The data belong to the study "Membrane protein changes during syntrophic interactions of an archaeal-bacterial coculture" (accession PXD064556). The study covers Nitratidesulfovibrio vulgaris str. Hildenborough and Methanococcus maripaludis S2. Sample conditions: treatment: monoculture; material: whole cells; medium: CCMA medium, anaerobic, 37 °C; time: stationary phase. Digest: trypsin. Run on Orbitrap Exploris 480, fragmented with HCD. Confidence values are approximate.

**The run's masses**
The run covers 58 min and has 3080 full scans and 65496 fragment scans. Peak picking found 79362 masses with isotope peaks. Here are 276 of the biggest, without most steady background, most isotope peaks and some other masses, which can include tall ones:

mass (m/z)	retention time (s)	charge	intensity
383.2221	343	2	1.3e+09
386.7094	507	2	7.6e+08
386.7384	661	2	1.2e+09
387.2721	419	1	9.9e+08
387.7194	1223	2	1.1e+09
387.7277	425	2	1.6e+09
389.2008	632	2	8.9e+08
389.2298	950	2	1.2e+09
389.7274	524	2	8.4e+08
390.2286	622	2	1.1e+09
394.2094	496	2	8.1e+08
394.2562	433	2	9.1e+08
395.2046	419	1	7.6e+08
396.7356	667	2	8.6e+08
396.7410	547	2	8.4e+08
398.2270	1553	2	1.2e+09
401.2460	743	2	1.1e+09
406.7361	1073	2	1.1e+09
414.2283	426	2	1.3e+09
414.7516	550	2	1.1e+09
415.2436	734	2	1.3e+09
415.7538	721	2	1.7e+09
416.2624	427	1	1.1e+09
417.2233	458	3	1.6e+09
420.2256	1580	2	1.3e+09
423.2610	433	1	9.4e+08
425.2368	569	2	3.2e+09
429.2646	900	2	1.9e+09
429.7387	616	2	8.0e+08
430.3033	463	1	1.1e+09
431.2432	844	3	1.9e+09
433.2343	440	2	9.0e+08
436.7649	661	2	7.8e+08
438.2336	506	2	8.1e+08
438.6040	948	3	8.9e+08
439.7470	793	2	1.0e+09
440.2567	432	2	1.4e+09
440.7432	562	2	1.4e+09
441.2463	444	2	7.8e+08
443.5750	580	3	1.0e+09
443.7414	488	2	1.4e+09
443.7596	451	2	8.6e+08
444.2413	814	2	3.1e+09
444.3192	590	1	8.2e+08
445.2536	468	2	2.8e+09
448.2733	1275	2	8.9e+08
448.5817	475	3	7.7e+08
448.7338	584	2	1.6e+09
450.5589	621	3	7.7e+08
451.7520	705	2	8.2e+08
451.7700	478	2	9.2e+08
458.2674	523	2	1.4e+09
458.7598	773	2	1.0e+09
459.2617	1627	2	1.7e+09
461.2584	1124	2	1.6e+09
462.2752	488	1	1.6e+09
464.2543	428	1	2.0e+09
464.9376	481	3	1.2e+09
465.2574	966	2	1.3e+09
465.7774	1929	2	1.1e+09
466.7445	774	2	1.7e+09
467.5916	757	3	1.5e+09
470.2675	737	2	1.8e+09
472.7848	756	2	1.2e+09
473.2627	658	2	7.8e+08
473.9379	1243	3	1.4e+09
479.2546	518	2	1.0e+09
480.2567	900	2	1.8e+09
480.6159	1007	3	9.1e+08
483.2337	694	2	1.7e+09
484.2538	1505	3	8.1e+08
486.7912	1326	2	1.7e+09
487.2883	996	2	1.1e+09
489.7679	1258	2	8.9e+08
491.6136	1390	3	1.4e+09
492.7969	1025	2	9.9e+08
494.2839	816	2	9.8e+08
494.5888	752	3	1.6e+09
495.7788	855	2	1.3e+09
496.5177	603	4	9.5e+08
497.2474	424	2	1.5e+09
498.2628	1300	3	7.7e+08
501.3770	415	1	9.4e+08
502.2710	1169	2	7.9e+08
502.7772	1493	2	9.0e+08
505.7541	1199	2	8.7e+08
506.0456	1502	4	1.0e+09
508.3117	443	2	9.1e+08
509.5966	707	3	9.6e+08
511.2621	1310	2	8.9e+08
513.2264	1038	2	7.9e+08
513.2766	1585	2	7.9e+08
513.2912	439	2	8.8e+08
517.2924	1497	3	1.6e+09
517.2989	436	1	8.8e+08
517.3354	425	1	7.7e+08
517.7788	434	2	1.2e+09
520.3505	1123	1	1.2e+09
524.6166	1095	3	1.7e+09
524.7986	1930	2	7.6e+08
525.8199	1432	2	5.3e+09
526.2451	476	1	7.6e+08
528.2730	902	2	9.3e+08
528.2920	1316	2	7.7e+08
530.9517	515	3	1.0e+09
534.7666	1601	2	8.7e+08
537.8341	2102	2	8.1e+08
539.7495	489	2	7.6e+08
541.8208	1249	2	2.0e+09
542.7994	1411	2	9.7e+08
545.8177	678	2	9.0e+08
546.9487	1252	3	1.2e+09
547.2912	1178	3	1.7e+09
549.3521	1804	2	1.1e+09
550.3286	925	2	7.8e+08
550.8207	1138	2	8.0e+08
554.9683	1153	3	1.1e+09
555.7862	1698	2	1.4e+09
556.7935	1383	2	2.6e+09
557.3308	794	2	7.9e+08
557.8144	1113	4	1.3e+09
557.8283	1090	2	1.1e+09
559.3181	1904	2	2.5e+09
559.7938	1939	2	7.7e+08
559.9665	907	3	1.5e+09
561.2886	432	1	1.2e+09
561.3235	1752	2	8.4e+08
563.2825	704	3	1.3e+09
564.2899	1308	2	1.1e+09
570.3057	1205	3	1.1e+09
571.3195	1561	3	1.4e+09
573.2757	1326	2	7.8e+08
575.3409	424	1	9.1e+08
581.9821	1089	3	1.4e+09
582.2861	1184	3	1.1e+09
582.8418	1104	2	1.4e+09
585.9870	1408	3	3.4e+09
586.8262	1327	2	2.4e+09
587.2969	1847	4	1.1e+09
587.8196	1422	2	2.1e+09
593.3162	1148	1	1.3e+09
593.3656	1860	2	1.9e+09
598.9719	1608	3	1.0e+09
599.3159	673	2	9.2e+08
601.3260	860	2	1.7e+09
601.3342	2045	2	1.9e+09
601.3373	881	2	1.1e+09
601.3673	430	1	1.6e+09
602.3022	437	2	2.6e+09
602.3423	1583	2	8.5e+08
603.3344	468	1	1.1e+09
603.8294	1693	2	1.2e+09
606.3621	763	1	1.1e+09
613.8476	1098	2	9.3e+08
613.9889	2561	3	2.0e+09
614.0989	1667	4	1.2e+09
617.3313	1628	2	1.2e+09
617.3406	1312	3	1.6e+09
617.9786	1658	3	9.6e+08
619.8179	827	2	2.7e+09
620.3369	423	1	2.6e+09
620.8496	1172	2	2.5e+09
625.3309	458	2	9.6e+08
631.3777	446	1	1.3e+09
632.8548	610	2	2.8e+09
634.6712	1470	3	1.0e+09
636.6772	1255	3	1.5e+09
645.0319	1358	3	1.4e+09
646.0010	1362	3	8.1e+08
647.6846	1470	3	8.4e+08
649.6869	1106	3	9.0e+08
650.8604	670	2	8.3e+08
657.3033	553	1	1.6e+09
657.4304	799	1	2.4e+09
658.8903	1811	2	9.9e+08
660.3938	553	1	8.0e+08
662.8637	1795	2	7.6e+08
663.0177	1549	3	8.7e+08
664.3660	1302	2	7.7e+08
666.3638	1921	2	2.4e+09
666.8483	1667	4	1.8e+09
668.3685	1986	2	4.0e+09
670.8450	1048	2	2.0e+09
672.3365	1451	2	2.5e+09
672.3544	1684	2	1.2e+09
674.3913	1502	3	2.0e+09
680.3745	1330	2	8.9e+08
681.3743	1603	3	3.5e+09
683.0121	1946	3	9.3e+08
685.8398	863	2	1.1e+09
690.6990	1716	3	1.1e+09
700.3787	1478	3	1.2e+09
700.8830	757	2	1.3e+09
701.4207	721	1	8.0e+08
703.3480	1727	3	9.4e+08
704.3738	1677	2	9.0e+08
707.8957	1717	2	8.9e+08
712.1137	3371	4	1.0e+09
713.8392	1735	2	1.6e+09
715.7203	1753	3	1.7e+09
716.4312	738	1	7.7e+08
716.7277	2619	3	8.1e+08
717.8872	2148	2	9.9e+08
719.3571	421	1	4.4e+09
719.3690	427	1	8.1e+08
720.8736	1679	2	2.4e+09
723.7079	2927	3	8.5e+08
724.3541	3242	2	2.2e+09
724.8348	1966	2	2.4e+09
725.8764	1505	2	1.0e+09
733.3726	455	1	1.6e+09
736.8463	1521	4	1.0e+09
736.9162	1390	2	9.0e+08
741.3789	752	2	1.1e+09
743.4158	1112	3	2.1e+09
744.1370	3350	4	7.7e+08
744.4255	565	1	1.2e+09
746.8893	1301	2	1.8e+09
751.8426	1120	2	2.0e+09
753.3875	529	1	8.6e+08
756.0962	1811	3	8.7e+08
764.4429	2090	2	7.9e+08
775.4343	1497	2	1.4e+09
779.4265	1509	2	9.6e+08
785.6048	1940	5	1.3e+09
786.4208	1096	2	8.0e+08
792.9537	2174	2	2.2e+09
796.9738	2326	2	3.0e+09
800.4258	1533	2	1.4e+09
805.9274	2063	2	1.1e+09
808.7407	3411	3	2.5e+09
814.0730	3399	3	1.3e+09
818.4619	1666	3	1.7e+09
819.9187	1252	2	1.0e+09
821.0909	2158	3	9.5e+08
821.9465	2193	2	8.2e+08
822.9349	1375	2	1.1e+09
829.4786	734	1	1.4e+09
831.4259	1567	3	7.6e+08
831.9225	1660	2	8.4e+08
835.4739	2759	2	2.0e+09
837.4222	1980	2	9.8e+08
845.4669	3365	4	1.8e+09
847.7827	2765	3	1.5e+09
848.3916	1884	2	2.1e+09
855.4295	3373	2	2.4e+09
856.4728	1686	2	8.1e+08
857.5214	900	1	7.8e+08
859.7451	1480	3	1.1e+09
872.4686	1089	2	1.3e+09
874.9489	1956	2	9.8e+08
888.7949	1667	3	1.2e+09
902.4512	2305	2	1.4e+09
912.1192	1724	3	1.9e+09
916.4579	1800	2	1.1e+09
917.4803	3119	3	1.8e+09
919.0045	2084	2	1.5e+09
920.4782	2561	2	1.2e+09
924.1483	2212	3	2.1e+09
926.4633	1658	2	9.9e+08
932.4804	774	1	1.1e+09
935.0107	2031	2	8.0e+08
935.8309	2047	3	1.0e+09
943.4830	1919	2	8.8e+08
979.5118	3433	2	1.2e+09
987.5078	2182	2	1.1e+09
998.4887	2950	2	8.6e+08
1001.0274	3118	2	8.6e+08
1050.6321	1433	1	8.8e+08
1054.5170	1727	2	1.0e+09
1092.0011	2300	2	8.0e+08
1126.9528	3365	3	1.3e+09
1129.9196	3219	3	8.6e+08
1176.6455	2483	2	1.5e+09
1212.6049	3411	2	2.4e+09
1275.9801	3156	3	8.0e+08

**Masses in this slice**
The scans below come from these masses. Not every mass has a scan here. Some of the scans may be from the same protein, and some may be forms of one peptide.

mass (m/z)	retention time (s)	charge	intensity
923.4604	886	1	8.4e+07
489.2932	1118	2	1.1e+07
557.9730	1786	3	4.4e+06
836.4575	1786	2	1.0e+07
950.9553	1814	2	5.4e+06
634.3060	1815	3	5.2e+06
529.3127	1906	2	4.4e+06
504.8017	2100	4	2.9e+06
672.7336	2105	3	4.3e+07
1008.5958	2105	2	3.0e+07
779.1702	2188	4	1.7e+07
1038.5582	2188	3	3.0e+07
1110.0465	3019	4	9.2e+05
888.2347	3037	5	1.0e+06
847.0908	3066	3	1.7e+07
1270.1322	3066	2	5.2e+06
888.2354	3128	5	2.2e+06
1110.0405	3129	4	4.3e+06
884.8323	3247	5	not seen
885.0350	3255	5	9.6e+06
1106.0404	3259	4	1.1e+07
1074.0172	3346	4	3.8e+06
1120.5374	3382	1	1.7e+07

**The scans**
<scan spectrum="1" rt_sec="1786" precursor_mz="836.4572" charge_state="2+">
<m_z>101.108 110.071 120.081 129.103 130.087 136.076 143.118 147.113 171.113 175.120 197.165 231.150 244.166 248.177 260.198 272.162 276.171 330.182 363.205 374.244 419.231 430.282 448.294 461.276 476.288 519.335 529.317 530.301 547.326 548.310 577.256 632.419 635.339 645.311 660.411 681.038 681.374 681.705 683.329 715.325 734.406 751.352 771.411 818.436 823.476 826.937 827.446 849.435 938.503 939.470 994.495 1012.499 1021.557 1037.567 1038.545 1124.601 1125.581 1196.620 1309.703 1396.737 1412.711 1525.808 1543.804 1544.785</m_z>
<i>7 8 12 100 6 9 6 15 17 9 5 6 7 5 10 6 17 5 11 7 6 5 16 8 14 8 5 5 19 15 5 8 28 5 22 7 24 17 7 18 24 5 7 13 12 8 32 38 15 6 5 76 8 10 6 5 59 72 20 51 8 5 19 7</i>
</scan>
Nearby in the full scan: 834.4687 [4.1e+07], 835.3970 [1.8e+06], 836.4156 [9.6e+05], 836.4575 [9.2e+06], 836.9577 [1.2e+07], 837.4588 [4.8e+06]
Fragment matches: y1 +K (147.113); y2 +L (260.198); y3 +N (374.244); y4 +S (461.276); y5 +S (548.310); y6 +S (635.339); y7 +V (734.406); y8 +D (849.435); y9 +Y (1012.499); y10 +L (1125.581); y11 +A (1196.620); y12 +I (1309.703); y13 +S (1396.737); y14 +F (1543.804); b2 +KF (276.171); b3 +S (363.205); b4 +I (476.288); b5 +A (547.326); b6 +L (660.411); b7 +Y (823.476); b8 +D (938.503); b9 +V (1037.567); b10 +S (1124.601); b13 +SSN (1412.711); b14 +L (1525.808); y1-H2O (129.103); y1-NH3 (130.087); y9-H2O (994.495); b5-H2O (529.317); b5-NH3 (530.301); a1 (101.108); a2 (248.177); a4 (448.294); a6 (632.419); prec-H2O++ (827.446); internal SIA (272.162); internal FSIA (419.231); imm(F) (120.081); imm(Y) (136.076)
Best match: KFSIALYDVSSSNLK (confidence 99%)

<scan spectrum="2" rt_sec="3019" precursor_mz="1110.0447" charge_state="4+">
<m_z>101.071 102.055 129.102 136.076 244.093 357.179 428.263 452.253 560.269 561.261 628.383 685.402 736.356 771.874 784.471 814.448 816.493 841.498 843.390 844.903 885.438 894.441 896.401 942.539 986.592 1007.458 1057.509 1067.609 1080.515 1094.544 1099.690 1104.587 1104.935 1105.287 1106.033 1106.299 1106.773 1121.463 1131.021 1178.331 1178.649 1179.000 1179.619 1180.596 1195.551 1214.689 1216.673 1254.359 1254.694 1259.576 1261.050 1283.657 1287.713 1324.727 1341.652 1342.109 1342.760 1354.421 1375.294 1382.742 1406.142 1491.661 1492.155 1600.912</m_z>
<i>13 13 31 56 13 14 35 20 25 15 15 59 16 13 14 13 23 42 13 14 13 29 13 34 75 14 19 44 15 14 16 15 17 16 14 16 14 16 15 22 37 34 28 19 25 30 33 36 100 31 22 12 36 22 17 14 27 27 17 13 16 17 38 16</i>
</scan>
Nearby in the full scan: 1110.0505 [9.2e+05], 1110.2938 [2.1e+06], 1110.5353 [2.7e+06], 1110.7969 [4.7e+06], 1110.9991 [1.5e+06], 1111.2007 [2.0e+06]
Fragment matches: y7 (816.493); y9 +GI (986.592); y10 +I (1099.690); y11 +D (1214.689); y12 +Q (1342.760); y15++ +GDI (814.448); b9 (896.401); b11 +AL (1080.515); b19++ (1007.458); b23++ (1259.576); b27++ (1491.661); y1-H2O (129.102); y12-H2O (1324.727); internal DIQ (357.179); imm(Q) (101.071); imm(E) (102.055); imm(Y) (136.076); b27++ 13C (1492.155)
Best match: ASAMDPSHVALVSM(ox)EMPKDVFEEYEGDIQDIGIDLEALKK (confidence 50%); else ASAMDPSHVALVSMEM(ox)PKDVFEEYEGDIQDIGIDLEALKK (confidence 35%)
Localization is not certain.

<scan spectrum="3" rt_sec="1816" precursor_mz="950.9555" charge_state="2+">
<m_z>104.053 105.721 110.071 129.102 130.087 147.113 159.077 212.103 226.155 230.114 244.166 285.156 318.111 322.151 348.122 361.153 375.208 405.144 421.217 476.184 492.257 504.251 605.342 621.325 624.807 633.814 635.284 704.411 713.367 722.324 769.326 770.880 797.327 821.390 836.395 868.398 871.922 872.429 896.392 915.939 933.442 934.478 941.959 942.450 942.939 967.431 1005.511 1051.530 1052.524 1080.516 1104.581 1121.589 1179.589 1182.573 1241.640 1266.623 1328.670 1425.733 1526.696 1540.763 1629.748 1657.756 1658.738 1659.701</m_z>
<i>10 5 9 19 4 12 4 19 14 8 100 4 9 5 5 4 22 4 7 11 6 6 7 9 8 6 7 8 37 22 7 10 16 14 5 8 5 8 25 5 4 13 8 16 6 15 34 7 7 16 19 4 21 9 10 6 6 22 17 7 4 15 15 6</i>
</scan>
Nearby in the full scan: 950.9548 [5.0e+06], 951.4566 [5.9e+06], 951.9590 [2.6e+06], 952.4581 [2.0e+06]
Fragment matches: y1 +K (147.113); y2 +P (244.166); y3 +M (375.208); y4 +E (504.251); y5 +M (635.284); y6 +S (722.324); y7 +V (821.390); y8 +L (934.478); y9 +A (1005.511); y10 +V (1104.581); y11 +H (1241.640); y11++ (621.325); y12 +S (1328.670); y13 +P (1425.733); y13++ (713.367); y14 +D (1540.763); y14++ (770.880); y15++ +M (836.395); y16++ +A (871.922); b2 +AS (159.077); b3 +A (230.114); b4 +M (361.153); b5 +D (476.184); b8 +PSH (797.327); b9 +V (896.392); b10 +A (967.431); b11 +L (1080.516); b12 +V (1179.589); b13 +S (1266.623); b13++ (633.814); b15 +ME (1526.696); b16 +M (1657.756); y1-H2O (129.102); y1-NH3 (130.087); y2-H2O (226.155); b3-H2O (212.103); b13-H2O++ (624.807); a9 (868.398); a11 (1052.524); a16 (1629.748); prec-H2O++ (941.959); prec-NH3++ (942.450); internal AMD (318.111); internal PSH (322.151); internal SME (348.122); internal SAMD (405.144); internal PSHV (421.217); internal PSHVA (492.257); internal PSHVAL (605.342); imm(M) (104.053); imm(H) (110.071); y16++ 13C (872.429)
Best match: ASAMDPSHVALVSMEMPK (confidence 99%)

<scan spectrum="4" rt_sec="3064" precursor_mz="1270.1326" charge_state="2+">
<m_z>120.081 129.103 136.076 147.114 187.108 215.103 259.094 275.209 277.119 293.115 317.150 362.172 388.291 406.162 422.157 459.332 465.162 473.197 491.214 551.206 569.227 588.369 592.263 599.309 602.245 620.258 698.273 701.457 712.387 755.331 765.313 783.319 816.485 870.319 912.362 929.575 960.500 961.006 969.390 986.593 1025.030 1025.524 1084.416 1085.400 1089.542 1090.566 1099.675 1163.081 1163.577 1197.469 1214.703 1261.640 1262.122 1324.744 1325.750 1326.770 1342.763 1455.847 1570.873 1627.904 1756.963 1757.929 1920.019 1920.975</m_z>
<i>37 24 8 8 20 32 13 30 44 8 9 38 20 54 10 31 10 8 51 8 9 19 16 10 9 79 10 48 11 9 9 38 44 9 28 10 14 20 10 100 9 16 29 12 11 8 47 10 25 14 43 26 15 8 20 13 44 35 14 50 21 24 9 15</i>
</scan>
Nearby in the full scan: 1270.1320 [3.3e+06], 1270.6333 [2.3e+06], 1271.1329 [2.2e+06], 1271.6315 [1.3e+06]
Fragment matches: y1 +K (147.114); y2 +K (275.209); y3 +L (388.291); y4 +A (459.332); y5 +E (588.369); y6 +L (701.457); y7 +D (816.485); y8 +I (929.575); y9 +G (986.593); y10 +I (1099.675); y11 +D (1214.703); y12 +Q (1342.763); y13 +I (1455.847); y14 +D (1570.873); y15 +G (1627.904); y17 +YE (1920.019); y17++ (960.500); y18++ +E (1025.030); y19++ +E (1089.542); y20++ +F (1163.081); b2 +DV (215.103); b3 +F (362.172); b4 +E (491.214); b5 +E (620.258); b6 +Y (783.319); b7 +E (912.362); b8 +G (969.390); b9 +D (1084.416); y1-H2O (129.103); y12-H2O (1324.744); y12-NH3 (1325.750); b5-H2O (602.245); b6-H2O (765.313); a2 (187.108); a5 (592.263); a6 (755.331); internal EE (259.094); internal FE (277.119); internal EY (293.115); internal FEE (406.162); internal EEY (422.157); internal YEGD (465.162); internal FEEY (569.227); imm(F) (120.081); imm(Y) (136.076); y17++ 13C (961.006); y18++ 13C (1025.524); y20++ 13C (1163.577)
Best match: DVFEEYEGDIQDIGIDLEALKK (confidence 99%)

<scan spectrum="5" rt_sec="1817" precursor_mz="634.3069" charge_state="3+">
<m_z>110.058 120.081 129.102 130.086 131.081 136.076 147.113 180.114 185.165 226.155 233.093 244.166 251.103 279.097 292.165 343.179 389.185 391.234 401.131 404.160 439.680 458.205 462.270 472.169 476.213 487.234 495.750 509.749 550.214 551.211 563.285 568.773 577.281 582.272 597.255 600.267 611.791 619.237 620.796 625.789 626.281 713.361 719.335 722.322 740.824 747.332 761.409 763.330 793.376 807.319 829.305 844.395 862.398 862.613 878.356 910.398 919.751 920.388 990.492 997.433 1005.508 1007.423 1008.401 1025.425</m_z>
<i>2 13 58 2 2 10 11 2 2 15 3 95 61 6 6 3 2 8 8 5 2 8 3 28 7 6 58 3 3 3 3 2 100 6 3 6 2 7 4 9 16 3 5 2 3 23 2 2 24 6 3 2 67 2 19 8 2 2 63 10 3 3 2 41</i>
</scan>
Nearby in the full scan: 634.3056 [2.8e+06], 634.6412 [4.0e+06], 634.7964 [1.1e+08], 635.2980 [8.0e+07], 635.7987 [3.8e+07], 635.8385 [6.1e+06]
Same neutral mass as scan 3, at another charge and at about the same time. The peaks in common include that scan's y1, y2, y6, y9 and y13++.
Fragment matches: y1 +K (147.113); y2 +P (244.166); y6 (722.322); y9 +ALV (1005.508); y13++ (713.361); y1-H2O (129.102); y1-NH3 (130.086); y2-H2O (226.155); a2 (131.081)
Best match: ASAMDPSHVALVSMEMPK (confidence 90%)

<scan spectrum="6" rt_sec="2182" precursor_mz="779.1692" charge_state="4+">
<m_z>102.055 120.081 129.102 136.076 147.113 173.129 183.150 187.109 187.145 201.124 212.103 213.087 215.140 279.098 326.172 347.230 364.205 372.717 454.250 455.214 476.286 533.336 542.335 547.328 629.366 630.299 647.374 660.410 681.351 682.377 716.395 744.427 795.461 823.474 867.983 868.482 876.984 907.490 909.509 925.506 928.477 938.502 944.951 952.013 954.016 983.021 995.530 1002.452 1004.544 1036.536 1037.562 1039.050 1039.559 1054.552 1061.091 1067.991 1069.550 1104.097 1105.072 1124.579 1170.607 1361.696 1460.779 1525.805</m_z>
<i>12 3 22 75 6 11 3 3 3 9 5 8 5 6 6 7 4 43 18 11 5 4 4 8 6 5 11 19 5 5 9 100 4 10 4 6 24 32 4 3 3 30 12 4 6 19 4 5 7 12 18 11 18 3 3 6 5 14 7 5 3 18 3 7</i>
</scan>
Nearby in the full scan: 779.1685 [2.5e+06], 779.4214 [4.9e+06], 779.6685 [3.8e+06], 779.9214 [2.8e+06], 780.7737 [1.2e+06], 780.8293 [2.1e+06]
Relative to scan 1, the neutral mass is about 1441.75 Da heavier. Recurring here: scan 1's b4, b5, b6, b7, b8, b9, b14 and y1.
Fragment matches: y1 +K (147.113); y3 +SI (347.230); y5 +SV (533.336); y6 +N (647.374); y7 +P (744.427); y7++ (372.717); y8 +Y (907.490); y8++ (454.250); y9 +E (1036.536); y12 +PDI (1361.696); y12++ (681.351); y13 +V (1460.779); y17++ (952.013); y18++ +S (995.530); y19++ +S (1039.050); b4 (476.286); b5 +A (547.328); b6 +L (660.410); b7 +Y (823.474); b8 +D (938.502); b9 +V (1037.562); b14 (1525.805); b16++ +KV (876.984); b17++ +P (925.506); b18++ +D (983.021); b19++ +I (1039.559); b20++ +E (1104.097); y1-H2O (129.102); y4-NH3++ (215.140); y6-H2O (629.366); y7-NH3++ (364.205); b16-H2O++ (867.983); internal SI-CO (173.129); internal VS (187.109); internal SI (201.124); internal PN (212.103); internal PD (213.087); internal YD (279.098); internal PDI (326.172); internal PDIE (455.214); imm(E) (102.055); imm(F) (120.081); imm(Y) (136.076); b16-H2O++ 13C (868.482)
Best match: KFSIALYDVSSSNLKVPDIEYPNSVSIK (confidence 99%)

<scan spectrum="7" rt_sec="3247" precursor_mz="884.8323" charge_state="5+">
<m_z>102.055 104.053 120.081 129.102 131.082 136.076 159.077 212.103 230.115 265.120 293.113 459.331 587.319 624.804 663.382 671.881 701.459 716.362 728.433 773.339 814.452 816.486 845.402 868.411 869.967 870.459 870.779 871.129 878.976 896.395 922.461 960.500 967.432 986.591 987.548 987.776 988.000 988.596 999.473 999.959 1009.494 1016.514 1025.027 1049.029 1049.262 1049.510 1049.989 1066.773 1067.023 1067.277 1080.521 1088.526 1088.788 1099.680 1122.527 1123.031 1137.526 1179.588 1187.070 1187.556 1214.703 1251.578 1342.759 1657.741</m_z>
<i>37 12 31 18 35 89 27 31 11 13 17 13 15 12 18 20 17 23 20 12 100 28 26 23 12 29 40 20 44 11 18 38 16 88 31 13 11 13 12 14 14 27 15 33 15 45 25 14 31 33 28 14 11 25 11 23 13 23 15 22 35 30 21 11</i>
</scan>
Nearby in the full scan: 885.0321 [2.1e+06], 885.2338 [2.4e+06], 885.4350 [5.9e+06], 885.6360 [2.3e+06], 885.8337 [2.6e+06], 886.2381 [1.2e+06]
Fragment matches: none made
Best match: no peptide assigned

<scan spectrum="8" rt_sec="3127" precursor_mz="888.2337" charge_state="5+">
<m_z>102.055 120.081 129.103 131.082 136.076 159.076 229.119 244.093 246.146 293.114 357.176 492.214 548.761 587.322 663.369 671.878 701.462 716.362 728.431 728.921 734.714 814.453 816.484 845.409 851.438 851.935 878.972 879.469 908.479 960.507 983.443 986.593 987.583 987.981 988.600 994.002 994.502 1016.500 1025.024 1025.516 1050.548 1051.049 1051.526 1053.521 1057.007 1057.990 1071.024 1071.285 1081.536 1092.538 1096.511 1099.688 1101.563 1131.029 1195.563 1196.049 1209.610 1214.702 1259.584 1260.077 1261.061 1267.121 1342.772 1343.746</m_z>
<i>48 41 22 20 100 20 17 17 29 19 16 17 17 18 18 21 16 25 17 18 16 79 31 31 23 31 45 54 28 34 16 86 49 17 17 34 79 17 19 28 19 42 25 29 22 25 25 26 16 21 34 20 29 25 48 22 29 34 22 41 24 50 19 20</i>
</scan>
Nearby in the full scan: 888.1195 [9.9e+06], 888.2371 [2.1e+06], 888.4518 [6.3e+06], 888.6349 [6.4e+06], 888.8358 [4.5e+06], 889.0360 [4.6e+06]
Against scan 4, the neutral mass is about 1897.88 Da heavier. Recurring here: that scan's y6, y7, y9, y10, y11, y12, y17++ and y18++.
Fragment matches: y6 (701.462); y7 +D (816.484); y9 +GI (986.593); y10 +I (1099.688); y11 +D (1214.702); y12 +Q (1342.772); y12++ (671.878); y13++ +I (728.431); y15++ +GD (814.453); y16++ +E (878.972); y17++ +Y (960.507); y18++ +E (1025.024); y28+++ (1081.536); b2 +AS (159.076); b10 (983.443); b10++ (492.214); b11 +L (1096.511); b11++ (548.761); b12 +V (1195.563); b20++ (1057.007); b23++ +FEE (1259.584); y1-H2O (129.103); y12-NH3++ (663.369); y18-NH3++ (1016.500); a2 (131.082); internal DI (229.119); internal QD (244.093); internal EY (293.114); internal DIQ (357.176); internal PKDVF (587.322); internal PKDVFE (716.362); imm(E) (102.055); imm(F) (120.081); imm(Y) (136.076); y16++ 13C (879.469); b23++ 13C (1260.077)
Best match: ASAM(ox)DPSHVALVSMEMPKDVFEEYEGDIQDIGIDLEALKK (confidence 90%)

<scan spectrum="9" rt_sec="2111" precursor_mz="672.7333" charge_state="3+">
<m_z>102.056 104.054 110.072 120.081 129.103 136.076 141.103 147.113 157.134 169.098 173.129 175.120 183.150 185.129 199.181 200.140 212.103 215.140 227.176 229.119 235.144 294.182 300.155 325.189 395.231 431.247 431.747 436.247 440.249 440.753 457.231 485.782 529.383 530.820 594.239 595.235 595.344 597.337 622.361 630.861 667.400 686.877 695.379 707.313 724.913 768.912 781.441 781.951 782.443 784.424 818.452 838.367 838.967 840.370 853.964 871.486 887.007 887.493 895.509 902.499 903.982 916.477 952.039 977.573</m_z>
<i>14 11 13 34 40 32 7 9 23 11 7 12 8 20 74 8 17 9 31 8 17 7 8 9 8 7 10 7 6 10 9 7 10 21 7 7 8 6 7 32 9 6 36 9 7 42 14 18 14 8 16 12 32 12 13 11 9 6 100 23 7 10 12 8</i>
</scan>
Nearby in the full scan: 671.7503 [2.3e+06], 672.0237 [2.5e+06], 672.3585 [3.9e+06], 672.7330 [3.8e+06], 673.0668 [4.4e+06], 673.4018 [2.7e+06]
Fragment matches: y1 +K (147.113); y2 +F (294.182); y3 +T (395.231); y5 +NI (622.361); y8 +NKL (977.573); y11++ +VEK (667.400); y12++ +D (724.913); y13++ +L (781.441); y14++ +D (838.967); y15++ +L (895.509); y15+++ (597.337); y16++ +I (952.039); b2 +LI (227.176); y1-H2O (129.103); y15-NH3++ (887.007); a2 (199.181); internal LDLD (457.231); imm(E) (102.056); imm(F) (120.081)
Best match: LILDLDVEKNKLNITFK (confidence 99%)

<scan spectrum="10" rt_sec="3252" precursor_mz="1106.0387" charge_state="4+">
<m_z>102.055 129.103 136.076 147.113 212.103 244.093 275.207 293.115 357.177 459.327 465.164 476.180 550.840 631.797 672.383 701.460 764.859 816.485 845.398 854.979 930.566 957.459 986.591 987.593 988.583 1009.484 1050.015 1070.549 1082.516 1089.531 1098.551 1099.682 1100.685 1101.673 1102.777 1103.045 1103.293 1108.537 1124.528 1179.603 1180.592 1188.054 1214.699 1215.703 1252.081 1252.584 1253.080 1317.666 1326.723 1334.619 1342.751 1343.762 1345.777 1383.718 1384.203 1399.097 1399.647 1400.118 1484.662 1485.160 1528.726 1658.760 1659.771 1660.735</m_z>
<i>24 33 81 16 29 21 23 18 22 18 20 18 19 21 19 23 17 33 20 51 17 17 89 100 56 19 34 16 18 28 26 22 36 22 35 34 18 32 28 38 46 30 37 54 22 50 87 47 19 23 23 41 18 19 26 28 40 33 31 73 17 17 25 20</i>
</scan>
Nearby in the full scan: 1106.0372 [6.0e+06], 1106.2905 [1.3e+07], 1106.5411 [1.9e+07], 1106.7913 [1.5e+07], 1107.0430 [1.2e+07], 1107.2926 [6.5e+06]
Relative to scan 8, the neutral mass is about 16.01 Da lighter. Shared peaks include that scan's y6, y7, y9, y10, y11 and y12.
Fragment matches: y1 +K (147.113); y2 +K (275.207); y4 +AL (459.327); y6 +LE (701.460); y7 +D (816.485); y9 +GI (986.591); y10 +I (1099.682); y11 +D (1214.699); y12 +Q (1342.751); y19++ (1089.531); b5 (476.180); b12 (1179.603); y1-H2O (129.103); b3-H2O (212.103); internal DIQ (357.177); internal YEGD (465.164); imm(E) (102.055); imm(Y) (136.076); y9 13C (987.593); y11 13C (1215.703)
Best match: ASAMDPSHVALVSMEMPKDVFEEYEGDIQDIGIDLEALKK (confidence 90%)

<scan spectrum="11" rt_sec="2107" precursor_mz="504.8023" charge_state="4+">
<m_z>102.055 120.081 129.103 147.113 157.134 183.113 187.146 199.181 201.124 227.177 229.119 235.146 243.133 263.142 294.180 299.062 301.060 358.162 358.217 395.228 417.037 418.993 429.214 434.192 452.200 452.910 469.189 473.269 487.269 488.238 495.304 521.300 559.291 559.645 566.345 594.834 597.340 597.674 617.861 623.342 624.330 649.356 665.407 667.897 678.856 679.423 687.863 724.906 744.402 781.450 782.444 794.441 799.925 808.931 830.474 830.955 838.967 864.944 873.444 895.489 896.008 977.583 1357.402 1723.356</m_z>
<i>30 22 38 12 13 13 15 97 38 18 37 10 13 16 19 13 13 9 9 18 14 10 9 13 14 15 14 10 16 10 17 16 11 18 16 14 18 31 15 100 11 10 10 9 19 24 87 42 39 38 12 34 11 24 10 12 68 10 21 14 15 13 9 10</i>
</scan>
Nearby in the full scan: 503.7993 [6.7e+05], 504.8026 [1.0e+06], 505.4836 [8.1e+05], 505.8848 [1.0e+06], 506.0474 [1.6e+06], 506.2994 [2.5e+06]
Same neutral mass as scan 9, at another charge and at about the same time. The peaks in common include that scan's y2, y3, y8, y12++, y13++, y14++, y15++ and y15+++.
Fragment matches: y1 +K (147.113); y2 +F (294.180); y3 +T (395.228); y8 (977.583); y10++ +EK (617.861); y12++ +DV (724.906); y13++ +L (781.450); y13+++ (521.300); y14++ +D (838.967); y14+++ (559.645); y15++ +L (895.489); y15+++ (597.340); b2 +LI (227.177); y1-H2O (129.103); a2 (199.181); imm(E) (102.055); imm(F) (120.081); y15+++ 13C (597.674)
Best match: LILDLDVEKNKLNITFK (confidence 99%)

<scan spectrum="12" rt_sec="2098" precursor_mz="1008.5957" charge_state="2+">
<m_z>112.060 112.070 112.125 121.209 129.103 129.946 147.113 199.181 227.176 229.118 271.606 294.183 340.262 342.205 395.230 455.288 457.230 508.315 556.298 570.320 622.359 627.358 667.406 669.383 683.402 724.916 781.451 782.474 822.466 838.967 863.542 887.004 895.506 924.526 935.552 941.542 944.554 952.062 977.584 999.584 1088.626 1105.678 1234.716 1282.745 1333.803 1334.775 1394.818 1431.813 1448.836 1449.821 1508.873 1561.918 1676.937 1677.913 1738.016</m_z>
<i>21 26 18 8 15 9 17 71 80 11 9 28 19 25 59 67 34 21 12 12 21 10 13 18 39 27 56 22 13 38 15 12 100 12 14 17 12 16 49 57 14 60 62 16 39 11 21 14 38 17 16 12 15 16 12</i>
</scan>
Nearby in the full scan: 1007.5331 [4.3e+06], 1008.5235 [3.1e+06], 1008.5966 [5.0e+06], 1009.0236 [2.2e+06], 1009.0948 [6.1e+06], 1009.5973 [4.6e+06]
The same neutral mass as scan 9, in a different charge state and at about the same time. Recurring here: that scan's y3, y5, y8, y11++, y12++, y13++, y14++ and y15++.
Fragment matches: y1 +K (147.113); y2 +F (294.183); y3 +T (395.230); y4 +I (508.315); y5 +N (622.359); y7 +KL (863.542); y8 +N (977.584); y9 +K (1105.678); y10 +E (1234.716); y11 +V (1333.803); y11++ (667.406); y12 +D (1448.836); y12++ (724.916); y13 +L (1561.918); y13++ (781.451); y14 +D (1676.937); y14++ (838.967); y15++ +L (895.506); y16++ +I (952.062); b2 +LI (227.176); b3 +L (340.262); b4 +D (455.288); b6 +LD (683.402); b7 +V (782.474); b12 (1394.818); b13 +N (1508.873); b16++ +ITF (935.552); y1-H2O (129.103); y12-NH3 (1431.813); y15-NH3++ (887.004); a2 (199.181); prec-H2O++ (999.584); internal LD (229.118); internal ILD (342.205); internal LDLD (457.230)
Best match: LILDLDVEKNKLNITFK (confidence 99%)

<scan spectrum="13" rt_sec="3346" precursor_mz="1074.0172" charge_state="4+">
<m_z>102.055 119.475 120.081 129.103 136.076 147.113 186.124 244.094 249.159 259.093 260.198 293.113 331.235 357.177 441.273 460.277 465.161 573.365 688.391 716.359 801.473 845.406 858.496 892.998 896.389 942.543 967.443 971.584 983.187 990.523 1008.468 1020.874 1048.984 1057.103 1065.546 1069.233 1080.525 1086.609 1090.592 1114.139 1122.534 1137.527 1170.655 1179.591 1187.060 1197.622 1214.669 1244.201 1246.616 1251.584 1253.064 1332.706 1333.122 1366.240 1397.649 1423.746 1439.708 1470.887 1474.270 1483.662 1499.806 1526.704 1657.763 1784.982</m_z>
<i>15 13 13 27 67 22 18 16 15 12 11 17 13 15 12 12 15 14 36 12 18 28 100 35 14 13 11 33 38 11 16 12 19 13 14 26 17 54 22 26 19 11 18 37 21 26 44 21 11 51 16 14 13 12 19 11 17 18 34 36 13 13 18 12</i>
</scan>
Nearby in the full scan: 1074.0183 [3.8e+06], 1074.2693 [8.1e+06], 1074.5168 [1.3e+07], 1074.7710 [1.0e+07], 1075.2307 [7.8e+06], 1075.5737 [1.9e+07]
Compared with scan 10, the neutral mass is about 128.09 Da lighter. Recurring here: that scan's b12 and y1. Shifted by that mass: that scan's y4 to 331.235 (y3 here), y6 to 573.365 (y5 here), y7 to 688.391 (y6 here), y9 to 858.496 (y8 here), y10 to 971.584 (y9 here).
Fragment matches: y1 +K (147.113); y2 +L (260.198); y3 +A (331.235); y4 +E (460.277); y5 +L (573.365); y6 +D (688.391); y7 +I (801.473); y8 +G (858.496); y9 +I (971.584); y10 +D (1086.609); y11 +Q (1214.669); y14 +GDI (1499.806); b9 (896.389); b10 +A (967.443); b11 +L (1080.525); b12 +V (1179.591); b14 +SM (1397.649); b15 +E (1526.704); b16 +M (1657.763); b20++ (1048.984); b21++ +F (1122.534); b22++ +E (1187.060); b23++ +E (1251.584); b24++ +Y (1333.122); b27++ +EGD (1483.662); y1-H2O (129.103); y11-NH3 (1197.622); y25-H2O++ (1439.708); internal QD (244.094); internal EE (259.093); internal EY (293.113); internal DIQ (357.177); internal YEGD (465.161); imm(E) (102.055); imm(F) (120.081); imm(Y) (136.076)
Best match: ASAMDPSHVALVSMEMPKDVFEEYEGDIQDIGIDLEALK (confidence 99%)

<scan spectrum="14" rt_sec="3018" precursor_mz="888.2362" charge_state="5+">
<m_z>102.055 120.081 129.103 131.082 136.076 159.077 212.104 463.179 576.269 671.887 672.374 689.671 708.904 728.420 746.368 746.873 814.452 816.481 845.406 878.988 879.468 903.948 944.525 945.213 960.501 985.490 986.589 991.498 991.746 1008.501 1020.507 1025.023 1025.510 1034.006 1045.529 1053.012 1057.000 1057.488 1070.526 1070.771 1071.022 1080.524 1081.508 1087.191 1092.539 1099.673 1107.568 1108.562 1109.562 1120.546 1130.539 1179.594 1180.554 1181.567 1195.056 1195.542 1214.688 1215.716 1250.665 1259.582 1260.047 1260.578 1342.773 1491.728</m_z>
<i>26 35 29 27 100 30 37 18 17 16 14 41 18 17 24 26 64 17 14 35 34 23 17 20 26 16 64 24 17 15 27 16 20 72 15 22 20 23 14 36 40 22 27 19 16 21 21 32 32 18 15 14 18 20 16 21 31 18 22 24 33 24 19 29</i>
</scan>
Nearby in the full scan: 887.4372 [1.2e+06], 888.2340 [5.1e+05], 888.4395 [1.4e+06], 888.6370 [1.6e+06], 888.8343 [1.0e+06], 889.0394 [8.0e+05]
Same precursor as scan 8, but 2 min earlier. A modification may sit on another residue here, which would move the fragments between the two sites. Recurring here: scan 8's y10, y11, y12, y12++, y13++, y15++, y17++ and y18++.
Fragment matches: y7 (816.481); y9 +GI (986.589); y10 +I (1099.673); y11 +D (1214.688); y12 +Q (1342.773); y12++ (671.887); y13++ +I (728.420); y15++ +GD (814.452); y17++ +YE (960.501); y18++ +E (1025.023); b2 +AS (159.077); b11 (1080.524); b12 +V (1179.594); b20++ (1057.000); b21++ +F (1130.539); b22++ +E (1195.056); b23++ +E (1259.582); y1-H2O (129.103); b3-H2O (212.104); a2 (131.082); imm(E) (102.055); imm(F) (120.081); imm(Y) (136.076)
Best match: ASAMDPSHVALVSM(ox)EMPKDVFEEYEGDIQDIGIDLEALKK (confidence 50%); else ASAMDPSHVALVSMEM(ox)PKDVFEEYEGDIQDIGIDLEALKK (confidence 40%)
Localization is not certain.

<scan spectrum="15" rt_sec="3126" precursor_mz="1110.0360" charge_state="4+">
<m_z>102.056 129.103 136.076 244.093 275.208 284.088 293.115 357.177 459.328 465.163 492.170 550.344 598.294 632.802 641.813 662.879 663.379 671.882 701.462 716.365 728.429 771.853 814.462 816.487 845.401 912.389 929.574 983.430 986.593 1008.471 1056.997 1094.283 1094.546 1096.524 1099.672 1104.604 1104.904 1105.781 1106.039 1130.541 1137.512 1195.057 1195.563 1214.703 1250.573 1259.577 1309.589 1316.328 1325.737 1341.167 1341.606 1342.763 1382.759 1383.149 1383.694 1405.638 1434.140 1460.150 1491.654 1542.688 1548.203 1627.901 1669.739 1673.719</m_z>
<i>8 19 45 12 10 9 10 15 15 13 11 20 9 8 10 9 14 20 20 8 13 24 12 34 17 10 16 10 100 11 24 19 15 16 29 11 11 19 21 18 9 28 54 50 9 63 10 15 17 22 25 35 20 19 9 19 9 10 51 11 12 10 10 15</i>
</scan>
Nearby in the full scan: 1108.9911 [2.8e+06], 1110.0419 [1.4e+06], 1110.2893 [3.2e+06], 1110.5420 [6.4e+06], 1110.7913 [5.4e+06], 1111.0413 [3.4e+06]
The same neutral mass as scan 8, at another charge and at about the same time. Recurring here: that scan's y7, y9, y10, y11, y12, y12++, y13++ and y15++.
Fragment matches: y2 +KK (275.208); y4 +AL (459.328); y6 +LE (701.462); y7 +D (816.487); y8 +I (929.574); y9 +G (986.593); y10 +I (1099.672); y10++ (550.344); y11 +D (1214.703); y12 +Q (1342.763); y12++ (671.882); y13++ +I (728.429); y15 +GD (1627.901); y15++ (814.462); b5 (492.170); b9 (912.389); b10 +A (983.430); b11 +L (1096.524); b12 +V (1195.563); b12++ (598.294); b13++ +S (641.813); b15 +ME (1542.688); b15++ (771.853); b16 +M (1673.719); b20++ (1056.997); b21++ +F (1130.541); b22++ +E (1195.057); b23++ +E (1259.577); b25++ +YE (1405.638); b26++ +G (1434.140); b27++ +D (1491.654); b28++ +I (1548.203); b30++ +QD (1669.739); y1-H2O (129.103); y12-NH3 (1325.737); y12-H2O++ (662.879); y12-NH3++ (663.379); b13-H2O++ (632.802); b23-H2O++ (1250.573); prec-NH3++++ (1105.781); internal QD (244.093); internal EY (293.115); internal DIQ (357.177); internal YEGD (465.163); internal PKDVFE (716.365); imm(E) (102.056); imm(Y) (136.076); prec-NH3++++ 13C (1106.039)
Best match: ASAM(ox)DPSHVALVSMEMPKDVFEEYEGDIQDIGIDLEALKK (confidence 99%)

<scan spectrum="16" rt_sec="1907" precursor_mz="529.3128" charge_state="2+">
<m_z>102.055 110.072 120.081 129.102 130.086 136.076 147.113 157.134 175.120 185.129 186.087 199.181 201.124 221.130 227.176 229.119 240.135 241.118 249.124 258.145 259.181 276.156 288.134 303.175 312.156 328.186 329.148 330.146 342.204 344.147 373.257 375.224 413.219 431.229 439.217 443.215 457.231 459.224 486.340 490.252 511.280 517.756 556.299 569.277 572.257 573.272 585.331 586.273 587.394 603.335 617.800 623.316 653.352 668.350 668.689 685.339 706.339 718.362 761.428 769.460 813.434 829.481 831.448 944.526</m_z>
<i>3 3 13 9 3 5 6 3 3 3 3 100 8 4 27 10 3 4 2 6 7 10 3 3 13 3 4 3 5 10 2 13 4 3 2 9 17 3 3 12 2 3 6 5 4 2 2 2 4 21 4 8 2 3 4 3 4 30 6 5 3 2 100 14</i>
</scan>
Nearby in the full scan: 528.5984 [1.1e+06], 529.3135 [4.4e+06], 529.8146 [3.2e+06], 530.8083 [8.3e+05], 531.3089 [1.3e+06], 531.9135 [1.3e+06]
Compared with scan 12, this peptide measures about 958.57 Da lighter. Shared peaks include scan 12's b2 and y1. Moved by the same mass: scan 12's y10 to 276.156 (y2 here), y14 to 718.362 (y6 here).
Fragment matches: y1 +K (147.113); y2 +E (276.156); y3 +V (375.224); y4 +D (490.252); y5 +L (603.335); y6 +D (718.362); y7 +L (831.448); y8 +I (944.526); b2 +LI (227.176); y1-H2O (129.102); y1-NH3 (130.086); y2-H2O (258.145); y5-H2O (585.331); y7-H2O (813.434); a2 (199.181); internal LD-CO (201.124); internal LD (229.119); internal LDV (328.186); internal ILD (342.204); internal DLD (344.147); internal DLDV (443.215); internal LDLD (457.231); imm(E) (102.055)
Best match: LILDLDVEK (confidence 99%)

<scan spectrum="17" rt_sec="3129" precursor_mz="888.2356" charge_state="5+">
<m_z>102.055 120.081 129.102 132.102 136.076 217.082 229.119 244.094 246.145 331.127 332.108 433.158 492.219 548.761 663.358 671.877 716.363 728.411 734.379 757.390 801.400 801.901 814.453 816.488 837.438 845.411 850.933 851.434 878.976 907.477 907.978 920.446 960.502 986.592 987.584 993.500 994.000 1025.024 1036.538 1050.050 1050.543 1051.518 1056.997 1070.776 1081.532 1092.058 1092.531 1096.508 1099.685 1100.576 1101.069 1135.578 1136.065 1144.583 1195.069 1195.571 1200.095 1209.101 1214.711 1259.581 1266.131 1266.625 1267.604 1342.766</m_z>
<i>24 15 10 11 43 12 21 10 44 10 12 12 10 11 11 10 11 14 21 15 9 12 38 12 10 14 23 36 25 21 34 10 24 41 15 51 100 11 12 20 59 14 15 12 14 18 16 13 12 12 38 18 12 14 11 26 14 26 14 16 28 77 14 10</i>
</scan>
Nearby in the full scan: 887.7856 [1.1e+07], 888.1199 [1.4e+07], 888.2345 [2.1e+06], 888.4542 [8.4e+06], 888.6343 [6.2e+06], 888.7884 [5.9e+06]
The same precursor as scan 8 and at about the same time. Shared peaks include scan 8's y11, y12, y12++, y15++, y16++, y17++, y18++ and y28+++.
Fragment matches: y7 (816.488); y9 +GI (986.592); y10 +I (1099.685); y11 +D (1214.711); y12 +Q (1342.766); y12++ (671.877); y13++ +I (728.411); y15++ +GD (814.453); y16++ +E (878.976); y17++ +Y (960.502); y18++ +E (1025.024); y28+++ (1081.532); b10++ (492.219); b11 +L (1096.508); b11++ (548.761); b12 +V (1195.571); b20++ (1056.997); b22++ +FE (1195.069); b23++ +E (1259.581); y1-H2O (129.102); y12-NH3++ (663.358); internal PKDVFE (716.363); imm(E) (102.055); imm(F) (120.081); imm(Y) (136.076)
Best match: ASAM(ox)DPSHVALVSMEMPKDVFEEYEGDIQDIGIDLEALKK (confidence 90%)

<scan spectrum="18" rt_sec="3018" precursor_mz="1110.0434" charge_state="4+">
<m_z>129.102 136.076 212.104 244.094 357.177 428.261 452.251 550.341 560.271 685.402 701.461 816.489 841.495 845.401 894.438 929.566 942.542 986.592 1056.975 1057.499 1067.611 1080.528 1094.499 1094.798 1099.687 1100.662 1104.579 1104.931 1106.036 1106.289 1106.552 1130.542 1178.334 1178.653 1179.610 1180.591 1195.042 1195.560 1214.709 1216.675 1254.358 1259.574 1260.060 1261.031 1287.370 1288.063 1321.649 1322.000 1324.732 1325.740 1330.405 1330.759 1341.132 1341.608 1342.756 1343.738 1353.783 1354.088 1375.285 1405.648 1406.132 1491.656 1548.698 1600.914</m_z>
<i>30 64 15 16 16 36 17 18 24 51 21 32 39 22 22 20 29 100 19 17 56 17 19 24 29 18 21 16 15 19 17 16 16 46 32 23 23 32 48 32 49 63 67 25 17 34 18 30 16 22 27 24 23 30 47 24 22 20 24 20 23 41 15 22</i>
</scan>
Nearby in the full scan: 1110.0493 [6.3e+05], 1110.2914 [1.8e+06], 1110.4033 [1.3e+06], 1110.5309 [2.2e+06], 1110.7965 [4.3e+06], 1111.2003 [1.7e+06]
Fragment matches: y6 (701.461); y7 +D (816.489); y8 +I (929.566); y9 +G (986.592); y10 +I (1099.687); y10++ (550.341); y11 +D (1214.709); y12 +Q (1342.756); b11 (1080.528); b12 +V (1179.610); b20++ (1056.975); b21++ +F (1130.542); b22++ +E (1195.042); b23++ +E (1259.574); b24++ +Y (1341.132); b25++ +E (1405.648); b27++ +GD (1491.656); y1-H2O (129.102); y12-H2O (1324.732); y12-NH3 (1325.740); b3-H2O (212.104); internal DIQ (357.177); imm(Y) (136.076)
Best match: ASAMDPSHVALVSM(ox)EMPKDVFEEYEGDIQDIGIDLEALKK (confidence 50%); else ASAMDPSHVALVSMEM(ox)PKDVFEEYEGDIQDIGIDLEALKK (confidence 40%)
Localization is not certain.

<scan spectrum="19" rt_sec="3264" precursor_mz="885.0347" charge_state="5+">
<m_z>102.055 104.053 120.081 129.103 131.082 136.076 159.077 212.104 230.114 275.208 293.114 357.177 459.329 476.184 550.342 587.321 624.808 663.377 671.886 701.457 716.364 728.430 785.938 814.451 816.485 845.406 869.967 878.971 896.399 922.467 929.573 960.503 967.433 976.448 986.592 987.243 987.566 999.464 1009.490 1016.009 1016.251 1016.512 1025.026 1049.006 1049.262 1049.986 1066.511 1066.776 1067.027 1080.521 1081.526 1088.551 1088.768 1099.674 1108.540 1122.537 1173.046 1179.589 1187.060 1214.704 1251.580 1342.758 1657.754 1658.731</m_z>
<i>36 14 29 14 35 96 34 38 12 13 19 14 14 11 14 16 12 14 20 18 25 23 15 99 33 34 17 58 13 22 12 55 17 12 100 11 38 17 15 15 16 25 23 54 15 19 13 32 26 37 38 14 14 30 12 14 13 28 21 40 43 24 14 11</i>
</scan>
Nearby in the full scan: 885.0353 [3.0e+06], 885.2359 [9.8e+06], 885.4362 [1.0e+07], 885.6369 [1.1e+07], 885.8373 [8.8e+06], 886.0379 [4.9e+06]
Same neutral mass as scan 10, in a different charge state and at about the same time. The peaks in common include that scan's y2, y4, y6, y7, y9, y10, y11 and y12.
Fragment matches: y2 +KK (275.208); y4 +AL (459.329); y6 +LE (701.457); y7 +D (816.485); y8 +I (929.573); y9 +G (986.592); y10 +I (1099.674); y10++ (550.342); y11 +D (1214.704); y12 +Q (1342.758); y12++ (671.886); y13++ +I (728.430); y14++ +D (785.938); y15++ +G (814.451); y16++ +E (878.971); y17++ +Y (960.503); y18++ +E (1025.026); y28+++ (1081.526); b2 +AS (159.077); b3 +A (230.114); b5 +MD (476.184); b9 (896.399); b10 +A (967.433); b11 +L (1080.521); b12 +V (1179.589); b16 (1657.754); b19++ +PKD (999.464); b20++ +V (1049.006); b21++ +F (1122.537); b22++ +E (1187.060); b23++ +E (1251.580); y1-H2O (129.103); y12-NH3++ (663.377); y16-H2O++ (869.967); y18-H2O++ (1016.009); y18-NH3++ (1016.512); b3-H2O (212.104); b13-H2O++ (624.808); a2 (131.082); internal EY (293.114); internal DIQ (357.177); internal PKDVF (587.321); internal PKDVFE (716.364); imm(E) (102.055); imm(M) (104.053); imm(F) (120.081); imm(Y) (136.076)
Best match: ASAMDPSHVALVSMEMPKDVFEEYEGDIQDIGIDLEALKK (confidence 99%)

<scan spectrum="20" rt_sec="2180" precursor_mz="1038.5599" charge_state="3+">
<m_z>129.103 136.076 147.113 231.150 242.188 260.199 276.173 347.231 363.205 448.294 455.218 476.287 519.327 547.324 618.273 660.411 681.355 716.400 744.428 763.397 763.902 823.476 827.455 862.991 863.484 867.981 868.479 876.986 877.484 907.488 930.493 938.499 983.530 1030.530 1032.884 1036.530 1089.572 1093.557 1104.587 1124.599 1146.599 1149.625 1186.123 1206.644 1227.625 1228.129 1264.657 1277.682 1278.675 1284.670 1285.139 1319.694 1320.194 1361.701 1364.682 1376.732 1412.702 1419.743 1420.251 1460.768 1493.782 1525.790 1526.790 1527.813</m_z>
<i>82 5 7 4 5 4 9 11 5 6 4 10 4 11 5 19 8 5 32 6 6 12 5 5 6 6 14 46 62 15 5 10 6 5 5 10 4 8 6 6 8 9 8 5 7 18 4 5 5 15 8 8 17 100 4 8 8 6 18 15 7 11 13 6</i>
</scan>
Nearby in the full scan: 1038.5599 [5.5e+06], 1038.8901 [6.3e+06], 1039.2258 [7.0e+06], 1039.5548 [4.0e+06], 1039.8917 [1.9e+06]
Same neutral mass as scan 6, in a different charge state and at about the same time. The peaks in common include that scan's y1, y3, y7, y8, y9, y12, y12++ and y13.
Fragment matches: y1 +K (147.113); y2 +I (260.199); y3 +S (347.231); y7 (744.428); y8 +Y (907.488); y9 +E (1036.530); y10 +I (1149.625); y11 +D (1264.657); y12 +P (1361.701); y12++ (681.355); y13 +V (1460.768); y22++ (1227.625); y24++ +AL (1319.694); y26++ +SI (1419.743); b2 +KF (276.173); b3 +S (363.205); b4 +I (476.287); b5 +A (547.324); b6 +L (660.411); b7 +Y (823.476); b8 +D (938.499); b10 +VS (1124.599); b13 +SSN (1412.702); b14 +L (1525.790); b14++ (763.397); b15++ +K (827.455); b16++ +V (876.986); y1-H2O (129.103); y2-H2O (242.188); y19-NH3++ (1030.530); b16-H2O++ (867.981); b16-NH3++ (868.479); a4 (448.294); prec-NH3+++ (1032.884); internal PDIE (455.218); imm(Y) (136.076); b14++ 13C (763.902); b16++ 13C (877.484); y22++ 13C (1228.129); y24++ 13C (1320.194); y26++ 13C (1420.251); b14 13C (1526.790)
Best match: KFSIALYDVSSSNLKVPDIEYPNSVSIK (confidence 99%)

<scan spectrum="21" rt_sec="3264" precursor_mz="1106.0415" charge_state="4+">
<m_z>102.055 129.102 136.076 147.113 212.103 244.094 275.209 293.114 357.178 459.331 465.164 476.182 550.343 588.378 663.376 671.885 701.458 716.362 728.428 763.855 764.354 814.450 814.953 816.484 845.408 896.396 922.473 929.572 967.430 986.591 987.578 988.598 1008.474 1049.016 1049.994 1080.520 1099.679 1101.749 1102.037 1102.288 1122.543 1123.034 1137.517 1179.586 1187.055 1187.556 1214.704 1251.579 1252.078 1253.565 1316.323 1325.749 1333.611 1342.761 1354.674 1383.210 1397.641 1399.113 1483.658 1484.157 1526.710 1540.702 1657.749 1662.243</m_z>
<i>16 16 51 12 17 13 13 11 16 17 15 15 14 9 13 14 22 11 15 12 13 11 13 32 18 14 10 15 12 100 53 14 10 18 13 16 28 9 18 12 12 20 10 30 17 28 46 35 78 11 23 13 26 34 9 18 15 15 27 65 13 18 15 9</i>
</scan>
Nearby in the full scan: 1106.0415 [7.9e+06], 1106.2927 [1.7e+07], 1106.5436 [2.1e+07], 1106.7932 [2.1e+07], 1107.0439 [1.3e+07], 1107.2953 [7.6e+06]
Same neutral mass as scan 19, in a different charge state and at about the same time. Recurring here: that scan's y9, y10, y10++, y11, y12, y12++, y13++ and y15++.
Fragment matches: y1 +K (147.113); y2 +K (275.209); y4 +AL (459.331); y5 +E (588.378); y6 +L (701.458); y7 +D (816.484); y8 +I (929.572); y9 +G (986.591); y10 +I (1099.679); y10++ (550.343); y11 +D (1214.704); y12 +Q (1342.761); y12++ (671.885); y13++ +I (728.428); y15++ +GD (814.450); b5 (476.182); b9 (896.396); b10 +A (967.430); b11 +L (1080.520); b12 +V (1179.586); b15 +SME (1526.710); b15++ (763.855); b16 +M (1657.749); b21++ (1122.543); b22++ +E (1187.055); b23++ +E (1251.579); b27++ (1483.658); y1-H2O (129.102); y12-NH3++ (663.376); b3-H2O (212.103); internal QD (244.094); internal EY (293.114); internal DIQ (357.178); internal YEGD (465.164); internal PKDVFE (716.362); imm(E) (102.055); imm(Y) (136.076); b15++ 13C (764.354); y15++ 13C (814.953); b21++ 13C (1123.034); b22++ 13C (1187.556); b23++ 13C (1252.078); b27++ 13C (1484.157)
Best match: ASAMDPSHVALVSMEMPKDVFEEYEGDIQDIGIDLEALKK (confidence 99%)

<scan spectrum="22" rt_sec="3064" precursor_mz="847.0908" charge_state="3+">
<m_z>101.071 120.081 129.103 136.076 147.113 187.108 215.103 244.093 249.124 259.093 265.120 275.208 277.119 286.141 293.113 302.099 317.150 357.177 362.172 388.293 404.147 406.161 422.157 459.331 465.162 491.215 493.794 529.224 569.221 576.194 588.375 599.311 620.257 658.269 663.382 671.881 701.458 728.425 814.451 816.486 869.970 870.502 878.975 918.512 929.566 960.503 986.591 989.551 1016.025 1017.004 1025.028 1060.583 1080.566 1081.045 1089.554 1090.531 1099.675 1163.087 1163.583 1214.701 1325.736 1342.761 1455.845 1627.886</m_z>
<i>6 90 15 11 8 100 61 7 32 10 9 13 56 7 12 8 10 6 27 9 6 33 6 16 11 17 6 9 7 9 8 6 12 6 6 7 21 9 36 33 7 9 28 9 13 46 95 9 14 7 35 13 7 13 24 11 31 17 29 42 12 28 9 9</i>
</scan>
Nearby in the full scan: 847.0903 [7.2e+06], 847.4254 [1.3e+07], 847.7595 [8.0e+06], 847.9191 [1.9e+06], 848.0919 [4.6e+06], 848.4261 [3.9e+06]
The same neutral mass as scan 4, at another charge and at about the same time. Recurring here: that scan's y11, y12, y13, y15, y17++, y18++, y19++ and y20++.
Fragment matches: y1 +K (147.113); y2 +K (275.208); y3 +L (388.293); y4 +A (459.331); y5 +E (588.375); y6 +L (701.458); y7 +D (816.486); y8 +I (929.566); y9 +G (986.591); y9++ (493.794); y10 +I (1099.675); y11 +D (1214.701); y12 +Q (1342.761); y12++ (671.881); y13 +I (1455.845); y13++ (728.425); y15 +GD (1627.886); y15++ (814.451); y16++ +E (878.975); y17++ +Y (960.503); y18++ +E (1025.028); y19++ +E (1089.554); y20++ +F (1163.087); b2 +DV (215.103); b3 +F (362.172); b4 +E (491.215); b5 +E (620.257); y1-H2O (129.103); y12-NH3 (1325.736); y16-H2O++ (869.970); y18-H2O++ (1016.025); a2 (187.108); internal QD (244.093); internal FE-CO (249.124); internal EE (259.093); internal EY-CO (265.120); internal FE (277.119); internal GDI (286.141); internal EY (293.113); internal EGD (302.099); internal DIQ (357.177); internal EEY-H2O (404.147); internal FEE (406.161); internal EEY (422.157); internal YEGD (465.162); imm(Q) (101.071); imm(F) (120.081); imm(Y) (136.076); y20++ 13C (1163.583)
Best match: DVFEEYEGDIQDIGIDLEALKK (confidence 99%)

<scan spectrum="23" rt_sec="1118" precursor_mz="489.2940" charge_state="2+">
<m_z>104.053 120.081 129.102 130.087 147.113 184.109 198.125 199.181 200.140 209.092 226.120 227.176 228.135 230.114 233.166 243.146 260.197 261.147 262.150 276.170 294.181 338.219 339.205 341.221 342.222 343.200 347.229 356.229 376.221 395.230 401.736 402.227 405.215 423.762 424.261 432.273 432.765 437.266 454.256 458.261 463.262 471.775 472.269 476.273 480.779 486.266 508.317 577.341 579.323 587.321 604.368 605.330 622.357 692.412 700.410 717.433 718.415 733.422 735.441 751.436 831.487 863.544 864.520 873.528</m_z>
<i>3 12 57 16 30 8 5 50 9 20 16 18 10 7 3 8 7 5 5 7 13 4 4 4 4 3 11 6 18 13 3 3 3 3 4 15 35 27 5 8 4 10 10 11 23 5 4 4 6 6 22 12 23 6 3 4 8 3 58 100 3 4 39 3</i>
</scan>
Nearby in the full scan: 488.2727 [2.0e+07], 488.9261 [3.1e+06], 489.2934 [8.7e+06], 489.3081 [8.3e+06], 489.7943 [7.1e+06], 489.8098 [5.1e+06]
Against scan 12, the neutral mass is about 1038.60 Da lighter. Shared peaks include scan 12's y1, y2, y3, y4, y5 and y7.
Fragment matches: y1 +K (147.113); y2 +F (294.181); y3 +T (395.230); y4 +I (508.317); y5 +N (622.357); y6 +L (735.441); y7 +K (863.544); y7++ (432.273); b2 +NK (243.146); b3 +L (356.229); b7 (831.487); y1-H2O (129.102); y1-NH3 (130.087); y2-H2O (276.170); y5-NH3 (605.330); y6-H2O (717.433); y6-NH3 (718.415); y7-NH3++ (423.762); b2-NH3 (226.120); b3-H2O (338.219); b3-NH3 (339.205); prec-NH3++ (480.779); internal LNI (341.221); imm(F) (120.081)
Best match: NKLNITFK (confidence 99%)
Probable co-eluting peptide: ILFKESIK/2 at m/z 489.31, with b2 (227.176); y2 (260.197); y3 (347.229); y4 (476.273); y5 (604.368); y6 (751.436); y7 (864.520)

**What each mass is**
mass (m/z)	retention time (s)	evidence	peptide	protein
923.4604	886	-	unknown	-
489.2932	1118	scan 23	NKLNITFK	pcn
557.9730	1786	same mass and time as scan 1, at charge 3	KFSIALYDVSSSNLK	pcn
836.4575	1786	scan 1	KFSIALYDVSSSNLK	pcn
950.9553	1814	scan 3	ASAMDPSHVALVSMEMPK	pcn
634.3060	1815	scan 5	ASAMDPSHVALVSMEMPK	pcn
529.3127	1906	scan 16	LILDLDVEK	pcn
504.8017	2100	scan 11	LILDLDVEKNKLNITFK	pcn
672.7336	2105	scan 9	LILDLDVEKNKLNITFK	pcn
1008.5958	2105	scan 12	LILDLDVEKNKLNITFK	pcn
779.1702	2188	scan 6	KFSIALYDVSSSNLKVPDIEYPNSVSIK	pcn
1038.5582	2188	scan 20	KFSIALYDVSSSNLKVPDIEYPNSVSIK	pcn
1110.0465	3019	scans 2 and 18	ASAMDPSHVALVSM(ox)EMPKDVFEEYEGDIQDIGIDLEALKK (site uncertain)	pcn
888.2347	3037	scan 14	ASAMDPSHVALVSM(ox)EMPKDVFEEYEGDIQDIGIDLEALKK (site uncertain)	pcn
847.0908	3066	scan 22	DVFEEYEGDIQDIGIDLEALKK	pcn
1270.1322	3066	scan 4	DVFEEYEGDIQDIGIDLEALKK	pcn
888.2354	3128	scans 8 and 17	ASAM(ox)DPSHVALVSMEMPKDVFEEYEGDIQDIGIDLEALKK	pcn
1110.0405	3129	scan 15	ASAM(ox)DPSHVALVSMEMPKDVFEEYEGDIQDIGIDLEALKK	pcn
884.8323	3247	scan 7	unknown	-
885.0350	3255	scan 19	ASAMDPSHVALVSMEMPKDVFEEYEGDIQDIGIDLEALKK	pcn
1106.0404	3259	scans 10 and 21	ASAMDPSHVALVSMEMPKDVFEEYEGDIQDIGIDLEALKK	pcn
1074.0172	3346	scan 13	ASAMDPSHVALVSMEMPKDVFEEYEGDIQDIGIDLEALK	pcn
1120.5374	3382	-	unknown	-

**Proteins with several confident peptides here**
- Scans 1, 2, 3, 4, 5, 6, 8, 9, 10, 11, 12, 13, 14, 15, 16, 17, 18, 19, 20, 21, 22 and 23: 9 peptides of DNA polymerase sliding clamp (pcn, Q6LWJ8). These scans cover residues 36-75, 86-102 and 108-135 of its 250 residues.